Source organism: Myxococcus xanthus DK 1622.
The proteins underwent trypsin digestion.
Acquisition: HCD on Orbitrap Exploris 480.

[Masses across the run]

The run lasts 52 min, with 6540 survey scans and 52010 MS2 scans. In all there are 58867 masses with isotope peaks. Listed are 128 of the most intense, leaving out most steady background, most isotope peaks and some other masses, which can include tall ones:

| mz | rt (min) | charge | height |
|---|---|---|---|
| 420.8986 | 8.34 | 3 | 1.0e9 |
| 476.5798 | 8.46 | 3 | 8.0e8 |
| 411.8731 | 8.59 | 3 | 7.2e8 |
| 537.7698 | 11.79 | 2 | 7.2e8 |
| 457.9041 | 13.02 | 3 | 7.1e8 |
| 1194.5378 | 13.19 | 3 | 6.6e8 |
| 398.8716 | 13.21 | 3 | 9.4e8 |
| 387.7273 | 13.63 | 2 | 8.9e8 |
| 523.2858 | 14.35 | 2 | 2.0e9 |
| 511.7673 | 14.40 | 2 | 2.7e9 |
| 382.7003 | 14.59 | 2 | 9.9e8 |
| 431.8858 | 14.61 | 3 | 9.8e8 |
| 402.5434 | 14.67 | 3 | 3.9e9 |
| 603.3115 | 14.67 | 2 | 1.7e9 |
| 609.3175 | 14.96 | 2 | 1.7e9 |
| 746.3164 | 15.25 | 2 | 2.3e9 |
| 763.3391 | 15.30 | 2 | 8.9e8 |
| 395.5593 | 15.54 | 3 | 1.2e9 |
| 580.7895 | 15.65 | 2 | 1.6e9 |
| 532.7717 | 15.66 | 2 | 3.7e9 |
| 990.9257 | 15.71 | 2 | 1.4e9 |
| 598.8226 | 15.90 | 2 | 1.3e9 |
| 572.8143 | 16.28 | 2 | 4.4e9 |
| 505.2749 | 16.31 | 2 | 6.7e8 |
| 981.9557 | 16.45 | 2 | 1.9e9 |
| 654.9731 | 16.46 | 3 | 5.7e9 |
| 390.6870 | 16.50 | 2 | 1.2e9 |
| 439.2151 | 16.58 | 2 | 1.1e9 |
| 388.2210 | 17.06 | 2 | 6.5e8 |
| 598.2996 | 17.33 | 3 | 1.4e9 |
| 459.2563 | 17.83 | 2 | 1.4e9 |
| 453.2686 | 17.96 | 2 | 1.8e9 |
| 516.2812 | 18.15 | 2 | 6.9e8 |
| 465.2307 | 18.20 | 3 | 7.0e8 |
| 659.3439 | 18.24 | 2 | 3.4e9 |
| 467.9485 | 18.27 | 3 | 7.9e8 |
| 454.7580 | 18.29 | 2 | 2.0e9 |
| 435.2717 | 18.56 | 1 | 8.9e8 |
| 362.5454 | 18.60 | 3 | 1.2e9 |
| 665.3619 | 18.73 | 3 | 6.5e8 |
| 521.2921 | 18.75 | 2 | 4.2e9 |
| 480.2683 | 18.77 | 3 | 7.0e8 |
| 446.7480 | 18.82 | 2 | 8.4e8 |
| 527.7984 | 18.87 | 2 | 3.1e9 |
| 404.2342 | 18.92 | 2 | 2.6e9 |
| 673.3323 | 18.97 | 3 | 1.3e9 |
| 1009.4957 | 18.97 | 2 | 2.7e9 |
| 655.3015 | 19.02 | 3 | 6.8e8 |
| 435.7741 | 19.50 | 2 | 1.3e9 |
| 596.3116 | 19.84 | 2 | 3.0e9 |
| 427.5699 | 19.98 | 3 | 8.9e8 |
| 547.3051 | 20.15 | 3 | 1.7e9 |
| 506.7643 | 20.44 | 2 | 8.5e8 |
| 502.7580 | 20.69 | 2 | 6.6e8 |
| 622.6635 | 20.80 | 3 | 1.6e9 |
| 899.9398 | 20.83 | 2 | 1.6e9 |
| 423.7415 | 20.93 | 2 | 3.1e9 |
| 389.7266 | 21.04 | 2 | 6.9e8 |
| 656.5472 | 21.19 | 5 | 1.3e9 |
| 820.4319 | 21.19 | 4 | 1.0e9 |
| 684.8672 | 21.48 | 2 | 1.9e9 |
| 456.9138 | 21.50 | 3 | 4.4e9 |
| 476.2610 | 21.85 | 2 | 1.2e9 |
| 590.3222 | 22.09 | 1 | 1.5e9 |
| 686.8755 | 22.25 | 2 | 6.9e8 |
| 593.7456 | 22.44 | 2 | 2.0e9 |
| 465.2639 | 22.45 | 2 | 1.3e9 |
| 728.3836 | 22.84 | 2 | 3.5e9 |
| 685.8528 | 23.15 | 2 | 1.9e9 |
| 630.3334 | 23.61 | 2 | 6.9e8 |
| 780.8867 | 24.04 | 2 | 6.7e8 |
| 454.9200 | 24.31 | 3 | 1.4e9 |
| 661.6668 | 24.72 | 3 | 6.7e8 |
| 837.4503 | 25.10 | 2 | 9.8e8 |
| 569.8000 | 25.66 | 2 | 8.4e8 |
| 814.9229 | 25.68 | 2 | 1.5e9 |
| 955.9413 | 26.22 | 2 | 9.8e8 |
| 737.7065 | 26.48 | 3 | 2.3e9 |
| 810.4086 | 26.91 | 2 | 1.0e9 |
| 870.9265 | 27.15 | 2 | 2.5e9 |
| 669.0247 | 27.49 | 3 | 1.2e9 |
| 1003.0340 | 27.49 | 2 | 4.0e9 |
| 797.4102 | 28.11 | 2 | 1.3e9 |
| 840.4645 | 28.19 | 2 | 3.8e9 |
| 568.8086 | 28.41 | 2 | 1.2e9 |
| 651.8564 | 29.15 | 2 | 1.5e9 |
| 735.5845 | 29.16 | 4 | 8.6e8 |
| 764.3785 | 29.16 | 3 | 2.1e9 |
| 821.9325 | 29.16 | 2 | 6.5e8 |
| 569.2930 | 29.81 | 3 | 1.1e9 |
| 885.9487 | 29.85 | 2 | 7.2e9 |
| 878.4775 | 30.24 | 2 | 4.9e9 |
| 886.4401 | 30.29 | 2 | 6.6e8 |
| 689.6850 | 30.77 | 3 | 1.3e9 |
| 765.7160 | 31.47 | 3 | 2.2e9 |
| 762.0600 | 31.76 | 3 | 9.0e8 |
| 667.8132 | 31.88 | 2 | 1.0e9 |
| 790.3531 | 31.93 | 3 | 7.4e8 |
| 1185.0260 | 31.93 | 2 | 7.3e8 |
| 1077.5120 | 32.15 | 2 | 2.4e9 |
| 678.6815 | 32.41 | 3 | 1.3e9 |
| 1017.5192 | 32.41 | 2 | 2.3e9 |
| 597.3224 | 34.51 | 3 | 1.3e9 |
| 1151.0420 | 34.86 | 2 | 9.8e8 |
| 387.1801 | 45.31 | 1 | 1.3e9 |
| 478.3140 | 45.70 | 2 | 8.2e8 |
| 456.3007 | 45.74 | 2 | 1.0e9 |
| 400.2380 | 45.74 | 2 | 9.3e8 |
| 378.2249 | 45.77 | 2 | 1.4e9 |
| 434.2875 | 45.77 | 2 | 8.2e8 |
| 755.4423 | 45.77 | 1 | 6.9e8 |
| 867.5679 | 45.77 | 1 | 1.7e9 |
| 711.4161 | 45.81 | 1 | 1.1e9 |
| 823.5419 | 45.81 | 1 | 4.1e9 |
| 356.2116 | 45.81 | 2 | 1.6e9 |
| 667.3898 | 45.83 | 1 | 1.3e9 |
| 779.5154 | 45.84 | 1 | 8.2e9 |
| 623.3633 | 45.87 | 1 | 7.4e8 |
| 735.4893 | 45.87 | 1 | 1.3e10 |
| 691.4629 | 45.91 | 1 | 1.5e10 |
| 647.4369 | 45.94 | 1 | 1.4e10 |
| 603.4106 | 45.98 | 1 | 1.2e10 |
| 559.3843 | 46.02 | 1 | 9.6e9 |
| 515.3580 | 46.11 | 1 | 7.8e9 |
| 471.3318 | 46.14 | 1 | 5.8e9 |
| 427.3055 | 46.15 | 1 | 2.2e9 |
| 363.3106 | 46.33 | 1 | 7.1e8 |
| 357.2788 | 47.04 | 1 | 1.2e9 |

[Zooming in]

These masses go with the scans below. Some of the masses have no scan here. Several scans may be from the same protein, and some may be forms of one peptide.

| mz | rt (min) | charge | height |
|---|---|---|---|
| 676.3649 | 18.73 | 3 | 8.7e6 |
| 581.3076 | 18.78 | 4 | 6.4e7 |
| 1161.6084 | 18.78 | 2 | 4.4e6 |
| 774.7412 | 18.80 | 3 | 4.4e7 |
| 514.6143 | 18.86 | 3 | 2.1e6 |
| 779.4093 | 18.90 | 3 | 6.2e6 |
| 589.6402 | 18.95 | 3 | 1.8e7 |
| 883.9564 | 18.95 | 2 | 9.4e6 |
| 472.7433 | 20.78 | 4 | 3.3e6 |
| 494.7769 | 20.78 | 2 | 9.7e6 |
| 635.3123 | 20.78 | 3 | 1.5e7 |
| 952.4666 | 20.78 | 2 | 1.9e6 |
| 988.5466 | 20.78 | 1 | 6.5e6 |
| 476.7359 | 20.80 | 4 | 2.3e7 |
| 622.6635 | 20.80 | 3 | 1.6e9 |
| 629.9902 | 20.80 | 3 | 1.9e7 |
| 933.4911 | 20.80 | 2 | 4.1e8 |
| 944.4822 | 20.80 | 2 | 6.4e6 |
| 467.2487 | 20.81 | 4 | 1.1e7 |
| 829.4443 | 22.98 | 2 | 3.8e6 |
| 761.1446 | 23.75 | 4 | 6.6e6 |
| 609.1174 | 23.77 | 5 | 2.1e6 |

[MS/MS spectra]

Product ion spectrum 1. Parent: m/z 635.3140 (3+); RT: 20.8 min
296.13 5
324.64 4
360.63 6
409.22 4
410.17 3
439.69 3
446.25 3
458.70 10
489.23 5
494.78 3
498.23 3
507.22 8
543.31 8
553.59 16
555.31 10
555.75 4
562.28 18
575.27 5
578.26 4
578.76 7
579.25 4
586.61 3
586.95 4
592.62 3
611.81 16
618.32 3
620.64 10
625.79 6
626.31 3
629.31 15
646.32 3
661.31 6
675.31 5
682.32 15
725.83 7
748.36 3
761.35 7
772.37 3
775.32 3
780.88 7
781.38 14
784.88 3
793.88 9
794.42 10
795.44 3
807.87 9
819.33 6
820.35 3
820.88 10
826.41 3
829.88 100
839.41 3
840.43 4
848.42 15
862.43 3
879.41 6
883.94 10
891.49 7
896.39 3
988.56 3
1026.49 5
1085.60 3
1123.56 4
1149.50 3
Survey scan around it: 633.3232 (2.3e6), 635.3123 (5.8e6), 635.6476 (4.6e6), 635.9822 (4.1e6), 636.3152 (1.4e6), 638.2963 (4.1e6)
Fragment ions: y5 555.31; y9 891.49; y9^2 446.25; y10 988.56; y10^2 494.78; y11 1085.60; y11^2 543.31; y15^2 748.36; y17^2 848.42; y18^2 883.94; b3 296.13; b4 409.22; b7^2 360.63; b8 819.33; b8^2 410.17; b9^2 458.70; b10^2 507.22; b11^2 555.75; b14^2 675.31; b16^2 772.37; b17^2 829.88; b18^2 879.41; y17-18^2 839.41; b10-18^2 498.23; b17-18^2 820.88; p-18^3 629.31
Candidate: HASLTGDVPPPPAAPPDVK with a potassium ion in place of a proton (+37.956 Da) (unlocalised)
Confidence in the match: 90%
Could also be: none close
Source protein: Uncharacterized protein (MXAN_2454, Q1D9J9)

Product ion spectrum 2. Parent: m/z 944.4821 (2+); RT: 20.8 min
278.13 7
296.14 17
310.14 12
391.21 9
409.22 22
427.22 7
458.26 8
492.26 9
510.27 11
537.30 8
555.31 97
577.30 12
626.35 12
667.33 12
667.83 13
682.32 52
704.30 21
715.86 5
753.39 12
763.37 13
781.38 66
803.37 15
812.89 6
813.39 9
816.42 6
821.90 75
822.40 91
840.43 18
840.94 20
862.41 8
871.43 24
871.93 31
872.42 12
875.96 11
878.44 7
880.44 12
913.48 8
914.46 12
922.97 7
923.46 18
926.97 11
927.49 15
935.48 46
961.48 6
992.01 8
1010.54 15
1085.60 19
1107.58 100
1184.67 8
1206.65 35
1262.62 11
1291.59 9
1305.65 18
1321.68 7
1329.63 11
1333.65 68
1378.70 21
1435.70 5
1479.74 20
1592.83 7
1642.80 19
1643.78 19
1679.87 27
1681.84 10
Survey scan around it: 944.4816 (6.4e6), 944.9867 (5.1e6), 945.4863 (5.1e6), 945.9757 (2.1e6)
Fragment ions: none
Candidate: no reliable match

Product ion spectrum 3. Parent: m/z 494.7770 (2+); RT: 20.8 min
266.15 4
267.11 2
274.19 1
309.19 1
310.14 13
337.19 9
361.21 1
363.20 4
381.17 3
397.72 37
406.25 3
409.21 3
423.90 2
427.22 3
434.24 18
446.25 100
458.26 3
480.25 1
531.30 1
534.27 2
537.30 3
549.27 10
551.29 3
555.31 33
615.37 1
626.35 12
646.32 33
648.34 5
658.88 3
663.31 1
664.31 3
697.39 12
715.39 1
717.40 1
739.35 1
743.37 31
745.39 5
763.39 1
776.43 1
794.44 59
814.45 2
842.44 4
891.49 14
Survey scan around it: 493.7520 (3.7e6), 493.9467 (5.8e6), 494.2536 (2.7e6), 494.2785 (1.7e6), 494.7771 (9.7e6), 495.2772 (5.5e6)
Compared with scan 1, this peptide measures about 915.38 Da lighter. The two peak together, so the shorter may have broken off the longer in the ion source. Shared peaks include that scan's y5, y9 and y9^2.
Fragment ions: y3 361.21; y4 458.26; y5 555.31; y6 626.35; y7 697.39; y8 794.44; y8^2 397.72; y9 891.49; y9^2 446.25; b4 363.20; b5 434.24; b6 531.30; b8 743.37; b9 842.44; y5-18 537.30; y8-18 776.43; a5 406.25; a9 814.45; int(PPA) 266.15; int(PPD) 310.14; int(PPAA) 337.19; int(PPDV) 409.21; int(PAAPPD) 549.27
Candidate: PPPAAPPDVK
Confidence in the match: 99%
Could also be: none close
Source protein: Uncharacterized protein (MXAN_2454, Q1D9J9)

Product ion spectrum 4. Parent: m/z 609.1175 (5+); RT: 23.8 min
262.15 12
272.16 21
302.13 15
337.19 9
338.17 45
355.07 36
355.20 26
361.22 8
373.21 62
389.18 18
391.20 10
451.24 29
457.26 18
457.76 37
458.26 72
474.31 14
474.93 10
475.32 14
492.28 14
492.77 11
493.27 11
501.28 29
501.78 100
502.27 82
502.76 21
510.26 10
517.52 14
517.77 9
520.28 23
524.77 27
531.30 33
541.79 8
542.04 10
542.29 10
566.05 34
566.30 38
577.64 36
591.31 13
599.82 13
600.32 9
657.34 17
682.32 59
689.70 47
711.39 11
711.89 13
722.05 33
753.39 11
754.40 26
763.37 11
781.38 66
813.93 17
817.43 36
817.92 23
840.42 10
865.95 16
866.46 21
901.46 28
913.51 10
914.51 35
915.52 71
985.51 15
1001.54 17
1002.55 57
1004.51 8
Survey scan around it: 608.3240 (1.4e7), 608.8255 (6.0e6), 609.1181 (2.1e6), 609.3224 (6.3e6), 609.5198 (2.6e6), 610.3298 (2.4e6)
Fragment ions: y7 866.46; y12^2 711.39; y14^2 817.43; y15^2 865.95; y15^3 577.64; y16^2 901.46; y18^2 985.51; y18^3 657.34; y19^3 689.70; y20^3 722.05; y21^3 754.40; b5 510.26; b7 682.32; b8 781.38; b8^2 391.20; b16^2 753.39; b8-18 763.37; int(ASL) 272.16; int(PPAA) 337.19; int(ASLT) 373.21; int(PPPPAA) 531.30; y12^2 iso1 711.89
Candidate: HASLTGDVPPPPAAPPDVKAEQKDLESFK
Confidence in the match: 90%
Could also be: none close
Source protein: Uncharacterized protein (MXAN_2454, Q1D9J9)

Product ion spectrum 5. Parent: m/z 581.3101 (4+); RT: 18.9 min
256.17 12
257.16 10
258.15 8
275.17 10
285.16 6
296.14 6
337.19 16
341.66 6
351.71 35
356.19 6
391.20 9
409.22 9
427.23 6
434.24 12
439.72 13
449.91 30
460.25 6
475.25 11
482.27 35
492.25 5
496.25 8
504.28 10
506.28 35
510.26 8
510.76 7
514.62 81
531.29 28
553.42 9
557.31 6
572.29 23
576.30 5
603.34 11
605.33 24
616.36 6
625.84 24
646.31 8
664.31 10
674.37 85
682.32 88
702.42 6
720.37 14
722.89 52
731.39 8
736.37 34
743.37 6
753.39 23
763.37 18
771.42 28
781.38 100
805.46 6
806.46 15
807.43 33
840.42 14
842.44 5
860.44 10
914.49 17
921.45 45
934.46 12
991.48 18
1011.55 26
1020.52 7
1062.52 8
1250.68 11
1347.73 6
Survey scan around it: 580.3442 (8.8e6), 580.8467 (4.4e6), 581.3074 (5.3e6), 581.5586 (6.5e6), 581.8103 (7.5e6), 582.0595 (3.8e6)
Compared with scan 4, this peptide measures about 719.34 Da lighter. Shared peaks include scan 4's b5, b7, b8, b8^2 and b16^2. Shifted by that mass, divided by the ion's charge: scan 4's y12^2 to 351.71 (y6^2 here), y15^2 to 506.28 (y9^2 here), y18^2 to 625.84 (y12^2 here), y19^3 to 449.91 (y13^3 here), y20^3 to 482.27 (y14^3 here).
Fragment ions: y2 275.17; y4 475.25; y5 603.34; y6 702.42; y6^2 351.71; y8 914.49; y9 1011.55; y9^2 506.28; y12 1250.68; y12^2 625.84; y13 1347.73; y13^2 674.37; y13^3 449.91; y14^2 722.89; y14^3 482.27; y15^2 771.42; y15^3 514.62; b3 296.14; b4 409.22; b5 510.26; b7 682.32; b7^2 341.66; b8 781.38; b8^2 391.20; b9^2 439.72; b16^2 753.39; b18^2 860.44; y2-17 258.15; b5-18 492.25; b7-18 664.31; b8-18 763.37; int(PPAA) 337.19; int(PPPAA) 434.24; int(PPPPA) 460.25; int(PPPPAA) 531.29
Candidate: HASLTGDVPPPPAAPPDVKAEQK
Confidence in the match: 99%
Could also be: none close
Source protein: Uncharacterized protein (MXAN_2454, Q1D9J9)

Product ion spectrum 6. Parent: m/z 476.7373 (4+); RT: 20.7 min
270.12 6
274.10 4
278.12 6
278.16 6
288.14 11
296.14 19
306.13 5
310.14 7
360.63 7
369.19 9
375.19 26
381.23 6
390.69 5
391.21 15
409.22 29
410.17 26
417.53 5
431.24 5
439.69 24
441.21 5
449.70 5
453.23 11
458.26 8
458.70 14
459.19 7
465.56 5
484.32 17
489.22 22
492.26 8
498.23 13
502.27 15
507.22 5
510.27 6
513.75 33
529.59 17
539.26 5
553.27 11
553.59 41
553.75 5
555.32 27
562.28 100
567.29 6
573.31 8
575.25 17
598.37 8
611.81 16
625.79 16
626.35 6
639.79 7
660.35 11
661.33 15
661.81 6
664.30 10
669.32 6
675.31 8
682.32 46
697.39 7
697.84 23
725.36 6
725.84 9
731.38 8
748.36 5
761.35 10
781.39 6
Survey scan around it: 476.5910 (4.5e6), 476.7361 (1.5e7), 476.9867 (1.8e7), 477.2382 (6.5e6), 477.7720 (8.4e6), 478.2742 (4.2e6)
Same neutral mass and time as scan 1, whose b4, b7^2, b8^2, b9^2, b10^2, b14^2, y5 and y15^2 recur. So it is probably the same peptide, although on its own this scan gives no match.
Fragment ions: none
Candidate: none found

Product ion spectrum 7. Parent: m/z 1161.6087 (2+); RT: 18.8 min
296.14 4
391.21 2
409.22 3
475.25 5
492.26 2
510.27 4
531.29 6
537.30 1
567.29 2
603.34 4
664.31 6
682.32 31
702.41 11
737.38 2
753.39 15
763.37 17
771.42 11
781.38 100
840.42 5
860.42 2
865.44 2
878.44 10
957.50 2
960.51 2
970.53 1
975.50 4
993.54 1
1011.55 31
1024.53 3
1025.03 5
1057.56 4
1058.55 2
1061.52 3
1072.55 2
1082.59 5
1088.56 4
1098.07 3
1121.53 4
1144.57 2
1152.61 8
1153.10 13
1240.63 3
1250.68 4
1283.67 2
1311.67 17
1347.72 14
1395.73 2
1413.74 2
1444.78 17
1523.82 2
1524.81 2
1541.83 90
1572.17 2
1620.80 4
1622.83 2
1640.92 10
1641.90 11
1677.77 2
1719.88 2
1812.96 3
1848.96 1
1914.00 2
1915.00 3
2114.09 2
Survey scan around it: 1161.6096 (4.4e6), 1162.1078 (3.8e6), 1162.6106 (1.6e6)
The same neutral mass as scan 5, at another charge and at about the same time. Shared peaks include that scan's b16^2, y4, y5, y6, y9, y12, y13 and y15^2.
Fragment ions: y4 475.25; y5 603.34; y6 702.41; y9 1011.55; y10 1082.59; y12 1250.68; y13 1347.72; y14 1444.78; y15 1541.83; y15^2 771.42; y16 1640.92; y18 1812.96; y19 1914.00; y19^2 957.50; y21 2114.09; y21^2 1057.56; b3 296.14; b4 409.22; b5 510.27; b6 567.29; b7 682.32; b8 781.38; b9 878.44; b10 975.50; b11 1072.55; b13 1240.63; b14 1311.67; b16^2 753.39; b17 1620.80; b18 1719.88; b21^2 1024.53; b22^2 1088.56; y9-18 993.54; y15-18 1523.82; y15-17 1524.81; b4-18 391.21; b5-18 492.26; b7-18 664.31; b8-18 763.37; b9-18 860.42; a14 1283.67; p-18^2 1152.61; p-17^2 1153.10; int(PPPPAA) 531.29; b21^2 iso1 1025.03; y19 iso1 1915.00
Candidate: HASLTGDVPPPPAAPPDVKAEQK
Confidence in the match: 99%
Could also be: none close
Source protein: Uncharacterized protein (MXAN_2454, Q1D9J9)

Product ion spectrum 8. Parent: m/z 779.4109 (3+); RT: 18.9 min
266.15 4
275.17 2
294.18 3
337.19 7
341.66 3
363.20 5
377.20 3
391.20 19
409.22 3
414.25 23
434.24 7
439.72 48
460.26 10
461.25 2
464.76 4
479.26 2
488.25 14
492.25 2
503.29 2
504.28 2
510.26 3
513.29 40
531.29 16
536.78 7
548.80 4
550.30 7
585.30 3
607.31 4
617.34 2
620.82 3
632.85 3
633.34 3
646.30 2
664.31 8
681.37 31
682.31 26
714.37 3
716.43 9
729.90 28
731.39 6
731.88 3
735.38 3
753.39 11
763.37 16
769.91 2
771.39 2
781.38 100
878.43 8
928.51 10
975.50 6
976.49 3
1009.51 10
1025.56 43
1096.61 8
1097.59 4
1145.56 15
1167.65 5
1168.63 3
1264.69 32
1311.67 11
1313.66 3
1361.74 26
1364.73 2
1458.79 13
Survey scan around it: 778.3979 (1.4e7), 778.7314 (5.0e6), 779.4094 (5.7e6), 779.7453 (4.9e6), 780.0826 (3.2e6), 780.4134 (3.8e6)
Relative to scan 5, the neutral mass is about 14.00 Da heavier. Recurring here: that scan's b4, b5, b7^2, b8, b8^2, b9^2, b16^2 and y2. Moved by the same mass, divided by the ion's charge: that scan's y6 to 716.43, y8 to 928.51, y9 to 1025.56, y9^2 to 513.29, y12 to 1264.69.
Fragment ions: y2 275.17; y6 716.43; y8 928.51; y8^2 464.76; y9 1025.56; y9^2 513.29; y10 1096.61; y10^2 548.80; y11 1167.65; y12 1264.69; y12^2 632.85; y13 1361.74; y13^2 681.37; y14 1458.79; y14^2 729.90; b4 409.22; b5 510.26; b7^2 341.66; b8 781.38; b8^2 391.20; b9 878.43; b9^2 439.72; b10 975.50; b10^2 488.25; b11^2 536.78; b12^2 585.30; b13^2 620.82; b14 1311.67; b16^2 753.39; y9-18^2 504.28; y15-17^2 769.91; b5-18 492.25; b7-18 664.31; b8-18 763.37; int(PPA) 266.15; int(VPP) 294.18; int(PPAA) 337.19; int(PPPA) 363.20; int(PPPAA) 434.24; int(PPPPA) 460.26; int(PPPPAA) 531.29
Candidate: HASLTGDVPPPPAAPPDVK[+14.0157]AEQK
Confidence in the match: 65%
Could also be: HASLTGDVPPPPAAPPDVKAE[+14.0157]QK, 20%
The peaks do not settle the modification site.
Source protein: Uncharacterized protein (MXAN_2454, Q1D9J9)

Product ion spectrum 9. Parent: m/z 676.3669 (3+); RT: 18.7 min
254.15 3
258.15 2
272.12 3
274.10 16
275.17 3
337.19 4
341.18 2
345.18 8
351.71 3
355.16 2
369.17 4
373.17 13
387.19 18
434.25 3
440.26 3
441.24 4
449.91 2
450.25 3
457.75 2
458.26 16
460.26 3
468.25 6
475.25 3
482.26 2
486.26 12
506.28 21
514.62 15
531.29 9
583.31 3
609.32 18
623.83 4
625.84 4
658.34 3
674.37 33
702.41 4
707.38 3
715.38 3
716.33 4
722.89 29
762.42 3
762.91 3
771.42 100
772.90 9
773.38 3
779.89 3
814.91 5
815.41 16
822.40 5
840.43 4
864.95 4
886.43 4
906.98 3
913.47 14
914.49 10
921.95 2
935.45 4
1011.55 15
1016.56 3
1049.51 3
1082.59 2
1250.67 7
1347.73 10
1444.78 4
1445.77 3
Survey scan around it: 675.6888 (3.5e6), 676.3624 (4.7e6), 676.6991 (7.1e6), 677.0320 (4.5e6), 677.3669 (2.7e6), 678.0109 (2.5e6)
Against scan 7, this peptide measures about 295.12 Da lighter. The peaks in common include scan 7's y4, y6, y9, y10, y12, y13, y14 and y15^2. Moved by the same mass: scan 7's b7 to 387.19 (b4 here), b8 to 486.26 (b5 here), b9 to 583.31 (b6 here).
Fragment ions: y2 275.17; y4 475.25; y6 702.41; y6^2 351.71; y8 914.49; y8^2 457.75; y9 1011.55; y9^2 506.28; y10 1082.59; y12 1250.67; y12^2 625.84; y13 1347.73; y13^2 674.37; y14 1444.78; y14^2 722.89; y15^2 771.42; y18^2 906.98; b4 387.19; b5 486.26; b6 583.31; y2-17 258.15; y15-18^2 762.42; y15-17^2 762.91; b3-18 254.15; b4-18 369.17; b5-18 468.25; a5 458.26; int(GDV) 272.12; int(TGD) 274.10; int(PPAA) 337.19; int(TGDV) 373.17; int(PPPPA) 460.26; int(PPPPAA) 531.29
Candidate: LTGDVPPPPAAPPDVKAEQK
Confidence in the match: 99%
Could also be: none close
Source protein: Uncharacterized protein (MXAN_2454, Q1D9J9)

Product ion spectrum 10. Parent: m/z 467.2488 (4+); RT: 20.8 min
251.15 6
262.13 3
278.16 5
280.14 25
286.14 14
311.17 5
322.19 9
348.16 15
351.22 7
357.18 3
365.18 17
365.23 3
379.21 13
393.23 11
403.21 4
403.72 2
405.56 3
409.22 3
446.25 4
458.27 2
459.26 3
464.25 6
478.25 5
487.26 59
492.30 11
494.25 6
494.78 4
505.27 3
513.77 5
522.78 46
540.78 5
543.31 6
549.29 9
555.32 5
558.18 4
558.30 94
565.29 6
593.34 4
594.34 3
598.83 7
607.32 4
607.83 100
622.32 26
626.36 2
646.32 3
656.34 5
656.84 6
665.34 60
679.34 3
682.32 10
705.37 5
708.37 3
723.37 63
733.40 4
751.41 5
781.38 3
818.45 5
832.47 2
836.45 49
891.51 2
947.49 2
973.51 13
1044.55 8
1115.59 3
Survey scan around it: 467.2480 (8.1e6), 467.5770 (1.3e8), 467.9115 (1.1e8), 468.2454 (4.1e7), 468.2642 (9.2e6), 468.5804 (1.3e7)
Against scan 1, this peptide measures about 37.95 Da lighter. Recurring here: that scan's b4, y5, y9, y9^2, y10^2 and y11^2. Shifted by that mass, divided by the ion's charge: that scan's b8 to 781.38, b14^2 to 656.34.
Fragment ions: y4 458.27; y5 555.32; y5^2 278.16; y6 626.36; y9 891.51; y9^2 446.25; y10^2 494.78; y11^2 543.31; b4 409.22; b7 682.32; b8 781.38; b14^2 656.34; b6-18 549.29; b14^2 iso1 656.84
Candidate: HASLTGDVPPPPAAPPDVK
Confidence in the match: 90%
Could also be: none close
Source protein: Uncharacterized protein (MXAN_2454, Q1D9J9)

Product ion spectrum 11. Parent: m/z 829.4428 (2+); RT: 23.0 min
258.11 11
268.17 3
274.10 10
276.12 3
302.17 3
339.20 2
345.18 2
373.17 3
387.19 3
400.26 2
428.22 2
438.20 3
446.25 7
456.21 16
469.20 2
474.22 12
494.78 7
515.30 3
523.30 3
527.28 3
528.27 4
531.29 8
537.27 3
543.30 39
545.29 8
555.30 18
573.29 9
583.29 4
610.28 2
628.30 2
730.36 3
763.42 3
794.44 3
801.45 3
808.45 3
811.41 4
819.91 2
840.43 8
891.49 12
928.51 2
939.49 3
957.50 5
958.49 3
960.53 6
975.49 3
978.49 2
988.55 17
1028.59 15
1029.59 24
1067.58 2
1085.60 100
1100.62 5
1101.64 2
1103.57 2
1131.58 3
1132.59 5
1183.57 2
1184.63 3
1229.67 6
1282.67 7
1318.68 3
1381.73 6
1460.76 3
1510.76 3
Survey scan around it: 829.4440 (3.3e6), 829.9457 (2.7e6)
Compared with scan 10, the neutral mass is about 208.10 Da lighter. The peaks in common include that scan's y5, y9, y9^2, y10^2 and y11^2. Moved by the same mass: scan 10's b7 to 474.22 (b5 here), b8 to 573.29 (b6 here).
Fragment ions: y5 555.30; y8 794.44; y9 891.49; y9^2 446.25; y10 988.55; y10^2 494.78; y11 1085.60; y11^2 543.30; b3 302.17; b5 474.22; b6 573.29; b12 1103.57; y11-18 1067.58; y13-17 1282.67; b5-18 456.21; a6 545.29; int(TGD) 274.10; int(TGDV) 373.17; int(LTGD) 387.19; int(PPPPAA) 531.29
Candidate: SLTGDVPPPPAAPPDVK
Confidence in the match: 90%
Could also be: none close
Source protein: Uncharacterized protein (MXAN_2454, Q1D9J9)

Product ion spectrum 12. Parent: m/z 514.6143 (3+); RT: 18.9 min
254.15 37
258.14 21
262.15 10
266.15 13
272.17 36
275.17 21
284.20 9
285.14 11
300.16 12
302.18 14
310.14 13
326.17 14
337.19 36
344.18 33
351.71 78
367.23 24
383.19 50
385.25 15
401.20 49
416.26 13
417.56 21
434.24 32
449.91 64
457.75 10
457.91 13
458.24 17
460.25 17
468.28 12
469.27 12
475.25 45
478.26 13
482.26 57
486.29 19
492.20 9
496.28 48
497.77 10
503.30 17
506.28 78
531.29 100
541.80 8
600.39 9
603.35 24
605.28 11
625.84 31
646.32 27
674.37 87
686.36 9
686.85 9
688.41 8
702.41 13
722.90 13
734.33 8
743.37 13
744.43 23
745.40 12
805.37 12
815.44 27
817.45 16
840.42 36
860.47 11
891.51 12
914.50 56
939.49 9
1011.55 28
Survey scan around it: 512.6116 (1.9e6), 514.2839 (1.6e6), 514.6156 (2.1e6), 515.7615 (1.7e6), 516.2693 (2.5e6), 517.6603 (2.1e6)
Relative to scan 9, the neutral mass is about 485.26 Da lighter. Recurring here: that scan's y6^2, y8, y8^2, y9, y9^2, y12^2, y13^2 and y14^2.
Fragment ions: y2 275.17; y4 475.25; y5 603.35; y5^2 302.18; y6 702.41; y6^2 351.71; y7 817.45; y8 914.50; y8^2 457.75; y9 1011.55; y9^2 506.28; y10^2 541.80; y12^2 625.84; y12^3 417.56; y13^2 674.37; y13^3 449.91; y14^2 722.90; y14^3 482.26; b5 460.25; b6 531.29; b9 840.42; b10 939.49; y2-17 258.14; y9-17^2 497.77; a6 503.30; int(PPA) 266.15; int(PPD) 310.14; int(PPAA) 337.19; int(PPPAA) 434.24
Candidate: PPPPAAPPDVKAEQK
Confidence in the match: 99%
Could also be: none close
Source protein: Uncharacterized protein (MXAN_2454, Q1D9J9)

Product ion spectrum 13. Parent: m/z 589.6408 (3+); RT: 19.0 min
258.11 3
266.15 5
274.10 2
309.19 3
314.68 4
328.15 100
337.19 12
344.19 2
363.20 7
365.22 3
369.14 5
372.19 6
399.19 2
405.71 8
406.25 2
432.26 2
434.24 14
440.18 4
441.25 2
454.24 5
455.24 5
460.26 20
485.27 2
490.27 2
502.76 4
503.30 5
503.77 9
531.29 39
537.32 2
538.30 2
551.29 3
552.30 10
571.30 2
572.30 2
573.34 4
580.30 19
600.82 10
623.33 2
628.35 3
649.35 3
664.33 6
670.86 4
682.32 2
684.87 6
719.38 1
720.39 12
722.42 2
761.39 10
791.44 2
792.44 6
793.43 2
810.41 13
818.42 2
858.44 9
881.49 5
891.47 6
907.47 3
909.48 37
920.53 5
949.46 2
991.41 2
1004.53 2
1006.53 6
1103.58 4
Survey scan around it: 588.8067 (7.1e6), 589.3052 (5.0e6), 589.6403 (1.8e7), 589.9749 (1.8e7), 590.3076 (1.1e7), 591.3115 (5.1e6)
Fragment ions: y3 328.15; y4 399.19; y7 664.33; y8 761.39; y9 858.44; b5 537.32; b8 810.41; b8^2 405.71; b9 909.48; b9^2 455.24; b10 1006.53; b10^2 503.77; b11 1103.58; b11^2 552.30; b12^2 600.82; b13^2 649.35; b14^2 684.87; b15^2 720.39; b9-18 891.47; a9 881.49; int(PPA) 266.15; int(TGD) 274.10; int(PPAA) 337.19; int(PPPA) 363.20; int(PPPAA) 434.24; int(PPPPA) 460.26; int(PPPPAA) 531.29
Candidate: KHASLTGDVPPPPAAPPD
Confidence in the match: 99%
Could also be: none close
Source protein: Uncharacterized protein (MXAN_2454, Q1D9J9)

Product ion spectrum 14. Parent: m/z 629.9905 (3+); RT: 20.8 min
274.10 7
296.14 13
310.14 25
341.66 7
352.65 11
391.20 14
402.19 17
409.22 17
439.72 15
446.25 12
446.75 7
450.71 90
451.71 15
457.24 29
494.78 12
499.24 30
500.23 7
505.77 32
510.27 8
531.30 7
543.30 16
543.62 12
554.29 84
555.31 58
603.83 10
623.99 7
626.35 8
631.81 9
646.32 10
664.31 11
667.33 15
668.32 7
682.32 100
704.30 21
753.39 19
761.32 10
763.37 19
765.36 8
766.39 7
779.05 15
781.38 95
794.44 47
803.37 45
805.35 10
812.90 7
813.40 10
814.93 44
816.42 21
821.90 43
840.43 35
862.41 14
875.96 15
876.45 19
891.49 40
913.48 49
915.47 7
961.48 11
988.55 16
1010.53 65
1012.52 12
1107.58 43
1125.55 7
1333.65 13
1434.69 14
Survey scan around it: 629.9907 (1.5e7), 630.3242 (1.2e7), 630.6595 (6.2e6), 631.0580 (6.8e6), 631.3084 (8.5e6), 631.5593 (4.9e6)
Fragment ions: none
Candidate: no peptide assigned

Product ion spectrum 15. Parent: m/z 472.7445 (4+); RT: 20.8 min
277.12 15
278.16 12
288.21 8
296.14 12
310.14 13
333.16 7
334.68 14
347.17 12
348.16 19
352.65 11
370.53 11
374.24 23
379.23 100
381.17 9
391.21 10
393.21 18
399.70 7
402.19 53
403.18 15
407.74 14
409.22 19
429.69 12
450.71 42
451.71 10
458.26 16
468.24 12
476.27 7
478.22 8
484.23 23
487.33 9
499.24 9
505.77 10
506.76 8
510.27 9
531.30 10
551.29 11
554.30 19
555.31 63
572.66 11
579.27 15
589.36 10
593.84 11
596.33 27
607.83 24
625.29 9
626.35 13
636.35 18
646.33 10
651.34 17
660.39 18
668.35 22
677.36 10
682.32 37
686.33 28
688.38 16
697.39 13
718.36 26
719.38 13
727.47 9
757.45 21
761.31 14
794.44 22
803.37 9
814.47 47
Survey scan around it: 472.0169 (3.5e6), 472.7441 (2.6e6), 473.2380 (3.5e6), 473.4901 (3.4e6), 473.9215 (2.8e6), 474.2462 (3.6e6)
Relative to scan 10, this peptide measures about 21.98 Da heavier. Recurring here: scan 10's b4, y4, y5, y5^2 and y6. Shifted by that mass: that scan's b8 to 803.37.
Fragment ions: y4 458.26; y5 555.31; y5^2 278.16; y6 626.35; y7 697.39; y8 794.44; b3 296.14; b4 409.22; b5 510.27; b7^2 352.65; b8 803.37; b8^2 402.19; b9^2 450.71; b10^2 499.24; b4-18 391.21; p-18^4 468.24; int(PPD) 310.14; int(PPPPAA) 531.30
Candidate: HASLTGDVPPPPAAPPDVK plus a sodium ion in place of a proton (+21.982 Da), site not determined
Confidence in the match: 90%
Could also be: none close
Source protein: Uncharacterized protein (MXAN_2454, Q1D9J9)

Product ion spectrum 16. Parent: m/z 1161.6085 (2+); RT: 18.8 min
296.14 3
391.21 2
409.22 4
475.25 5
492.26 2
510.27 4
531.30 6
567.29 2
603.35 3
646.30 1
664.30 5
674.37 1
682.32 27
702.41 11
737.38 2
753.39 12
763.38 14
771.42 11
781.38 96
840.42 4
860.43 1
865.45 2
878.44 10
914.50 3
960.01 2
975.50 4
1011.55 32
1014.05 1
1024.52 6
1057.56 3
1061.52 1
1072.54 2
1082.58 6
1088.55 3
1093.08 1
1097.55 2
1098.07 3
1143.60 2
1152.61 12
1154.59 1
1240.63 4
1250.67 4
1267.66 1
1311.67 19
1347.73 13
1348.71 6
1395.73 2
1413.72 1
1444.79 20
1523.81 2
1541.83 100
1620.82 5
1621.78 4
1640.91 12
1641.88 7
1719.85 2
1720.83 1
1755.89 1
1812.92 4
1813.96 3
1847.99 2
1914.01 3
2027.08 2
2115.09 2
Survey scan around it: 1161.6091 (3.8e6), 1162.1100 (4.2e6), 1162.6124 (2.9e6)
Same precursor as scan 7 and at about the same time. The peaks in common include scan 7's y13, y14, y15, y15^2, y16, y18, y19 and y21^2.
Fragment ions: y4 475.25; y5 603.35; y6 702.41; y8 914.50; y9 1011.55; y10 1082.58; y12 1250.67; y13 1347.73; y13^2 674.37; y14 1444.79; y15 1541.83; y15^2 771.42; y16 1640.91; y18 1812.92; y19 1914.01; y20 2027.08; y20^2 1014.05; y21^2 1057.56; y22^2 1093.08; b3 296.14; b4 409.22; b5 510.27; b6 567.29; b7 682.32; b8 781.38; b9 878.44; b10 975.50; b11 1072.54; b13 1240.63; b14 1311.67; b16^2 753.39; b17 1620.82; b18 1719.85; b18^2 860.43; b19 1847.99; b20^2 960.01; b21^2 1024.52; b22^2 1088.55; y15-18 1523.81; b4-18 391.21; b5-18 492.26; b7-18 664.30; b8-18 763.38; p-18^2 1152.61; int(PPPPAA) 531.30
Candidate: HASLTGDVPPPPAAPPDVKAEQK
Confidence in the match: 99%
Could also be: none close
Source protein: Uncharacterized protein (MXAN_2454, Q1D9J9)

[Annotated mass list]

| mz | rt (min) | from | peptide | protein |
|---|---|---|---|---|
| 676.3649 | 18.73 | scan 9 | LTGDVPPPPAAPPDVKAEQK | Uncharacterized protein (Q1D9J9) |
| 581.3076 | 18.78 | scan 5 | HASLTGDVPPPPAAPPDVKAEQK | Uncharacterized protein (Q1D9J9) |
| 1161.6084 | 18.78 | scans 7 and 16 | HASLTGDVPPPPAAPPDVKAEQK | Uncharacterized protein (Q1D9J9) |
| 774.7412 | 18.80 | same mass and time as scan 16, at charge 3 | HASLTGDVPPPPAAPPDVKAEQK | Uncharacterized protein (Q1D9J9) |
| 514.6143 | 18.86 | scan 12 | PPPPAAPPDVKAEQK | Uncharacterized protein (Q1D9J9) |
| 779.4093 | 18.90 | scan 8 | HASLTGDVPPPPAAPPDVK[+14.0157]AEQK (site uncertain) | Uncharacterized protein (Q1D9J9) |
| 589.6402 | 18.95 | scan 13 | KHASLTGDVPPPPAAPPD | Uncharacterized protein (Q1D9J9) |
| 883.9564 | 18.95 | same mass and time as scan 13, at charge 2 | KHASLTGDVPPPPAAPPD | Uncharacterized protein (Q1D9J9) |
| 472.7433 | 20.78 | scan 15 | HASLTGDVPPPPAAPPDVK and a sodium ion in place of a proton (+21.982 Da), position not fixed by the fragments | Uncharacterized protein (Q1D9J9) |
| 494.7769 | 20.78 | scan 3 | PPPAAPPDVK | Uncharacterized protein (Q1D9J9) |
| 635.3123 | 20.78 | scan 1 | HASLTGDVPPPPAAPPDVK plus a potassium ion in place of a proton (+37.956 Da), site not determined | Uncharacterized protein (Q1D9J9) |
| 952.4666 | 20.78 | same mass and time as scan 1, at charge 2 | HASLTGDVPPPPAAPPDVK, carrying a potassium ion in place of a proton (+37.956 Da) at an undetermined site | Uncharacterized protein (Q1D9J9) |
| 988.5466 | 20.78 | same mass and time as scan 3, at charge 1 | PPPAAPPDVK | Uncharacterized protein (Q1D9J9) |
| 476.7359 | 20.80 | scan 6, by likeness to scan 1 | HASLTGDVPPPPAAPPDVK + a potassium ion in place of a proton (+37.956 Da) (site open) | Uncharacterized protein (Q1D9J9) |
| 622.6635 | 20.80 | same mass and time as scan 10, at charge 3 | HASLTGDVPPPPAAPPDVK | Uncharacterized protein (Q1D9J9) |
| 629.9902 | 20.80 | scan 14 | unlabelled | - |
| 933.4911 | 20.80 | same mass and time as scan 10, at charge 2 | HASLTGDVPPPPAAPPDVK | Uncharacterized protein (Q1D9J9) |
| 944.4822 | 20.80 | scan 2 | unlabelled | - |
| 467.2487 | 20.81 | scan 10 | HASLTGDVPPPPAAPPDVK | Uncharacterized protein (Q1D9J9) |
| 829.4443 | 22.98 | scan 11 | SLTGDVPPPPAAPPDVK | Uncharacterized protein (Q1D9J9) |
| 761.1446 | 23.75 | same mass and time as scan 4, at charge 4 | HASLTGDVPPPPAAPPDVKAEQKDLESFK | Uncharacterized protein (Q1D9J9) |
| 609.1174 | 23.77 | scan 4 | HASLTGDVPPPPAAPPDVKAEQKDLESFK | Uncharacterized protein (Q1D9J9) |

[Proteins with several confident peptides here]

- Scans 1, 3, 4, 5, 7, 8, 9, 10, 11, 12, 13, 15 and 16: 8 peptides of Uncharacterized protein (MXAN_2454, Q1D9J9). These scans cover residues 151-180 of its 193 residues.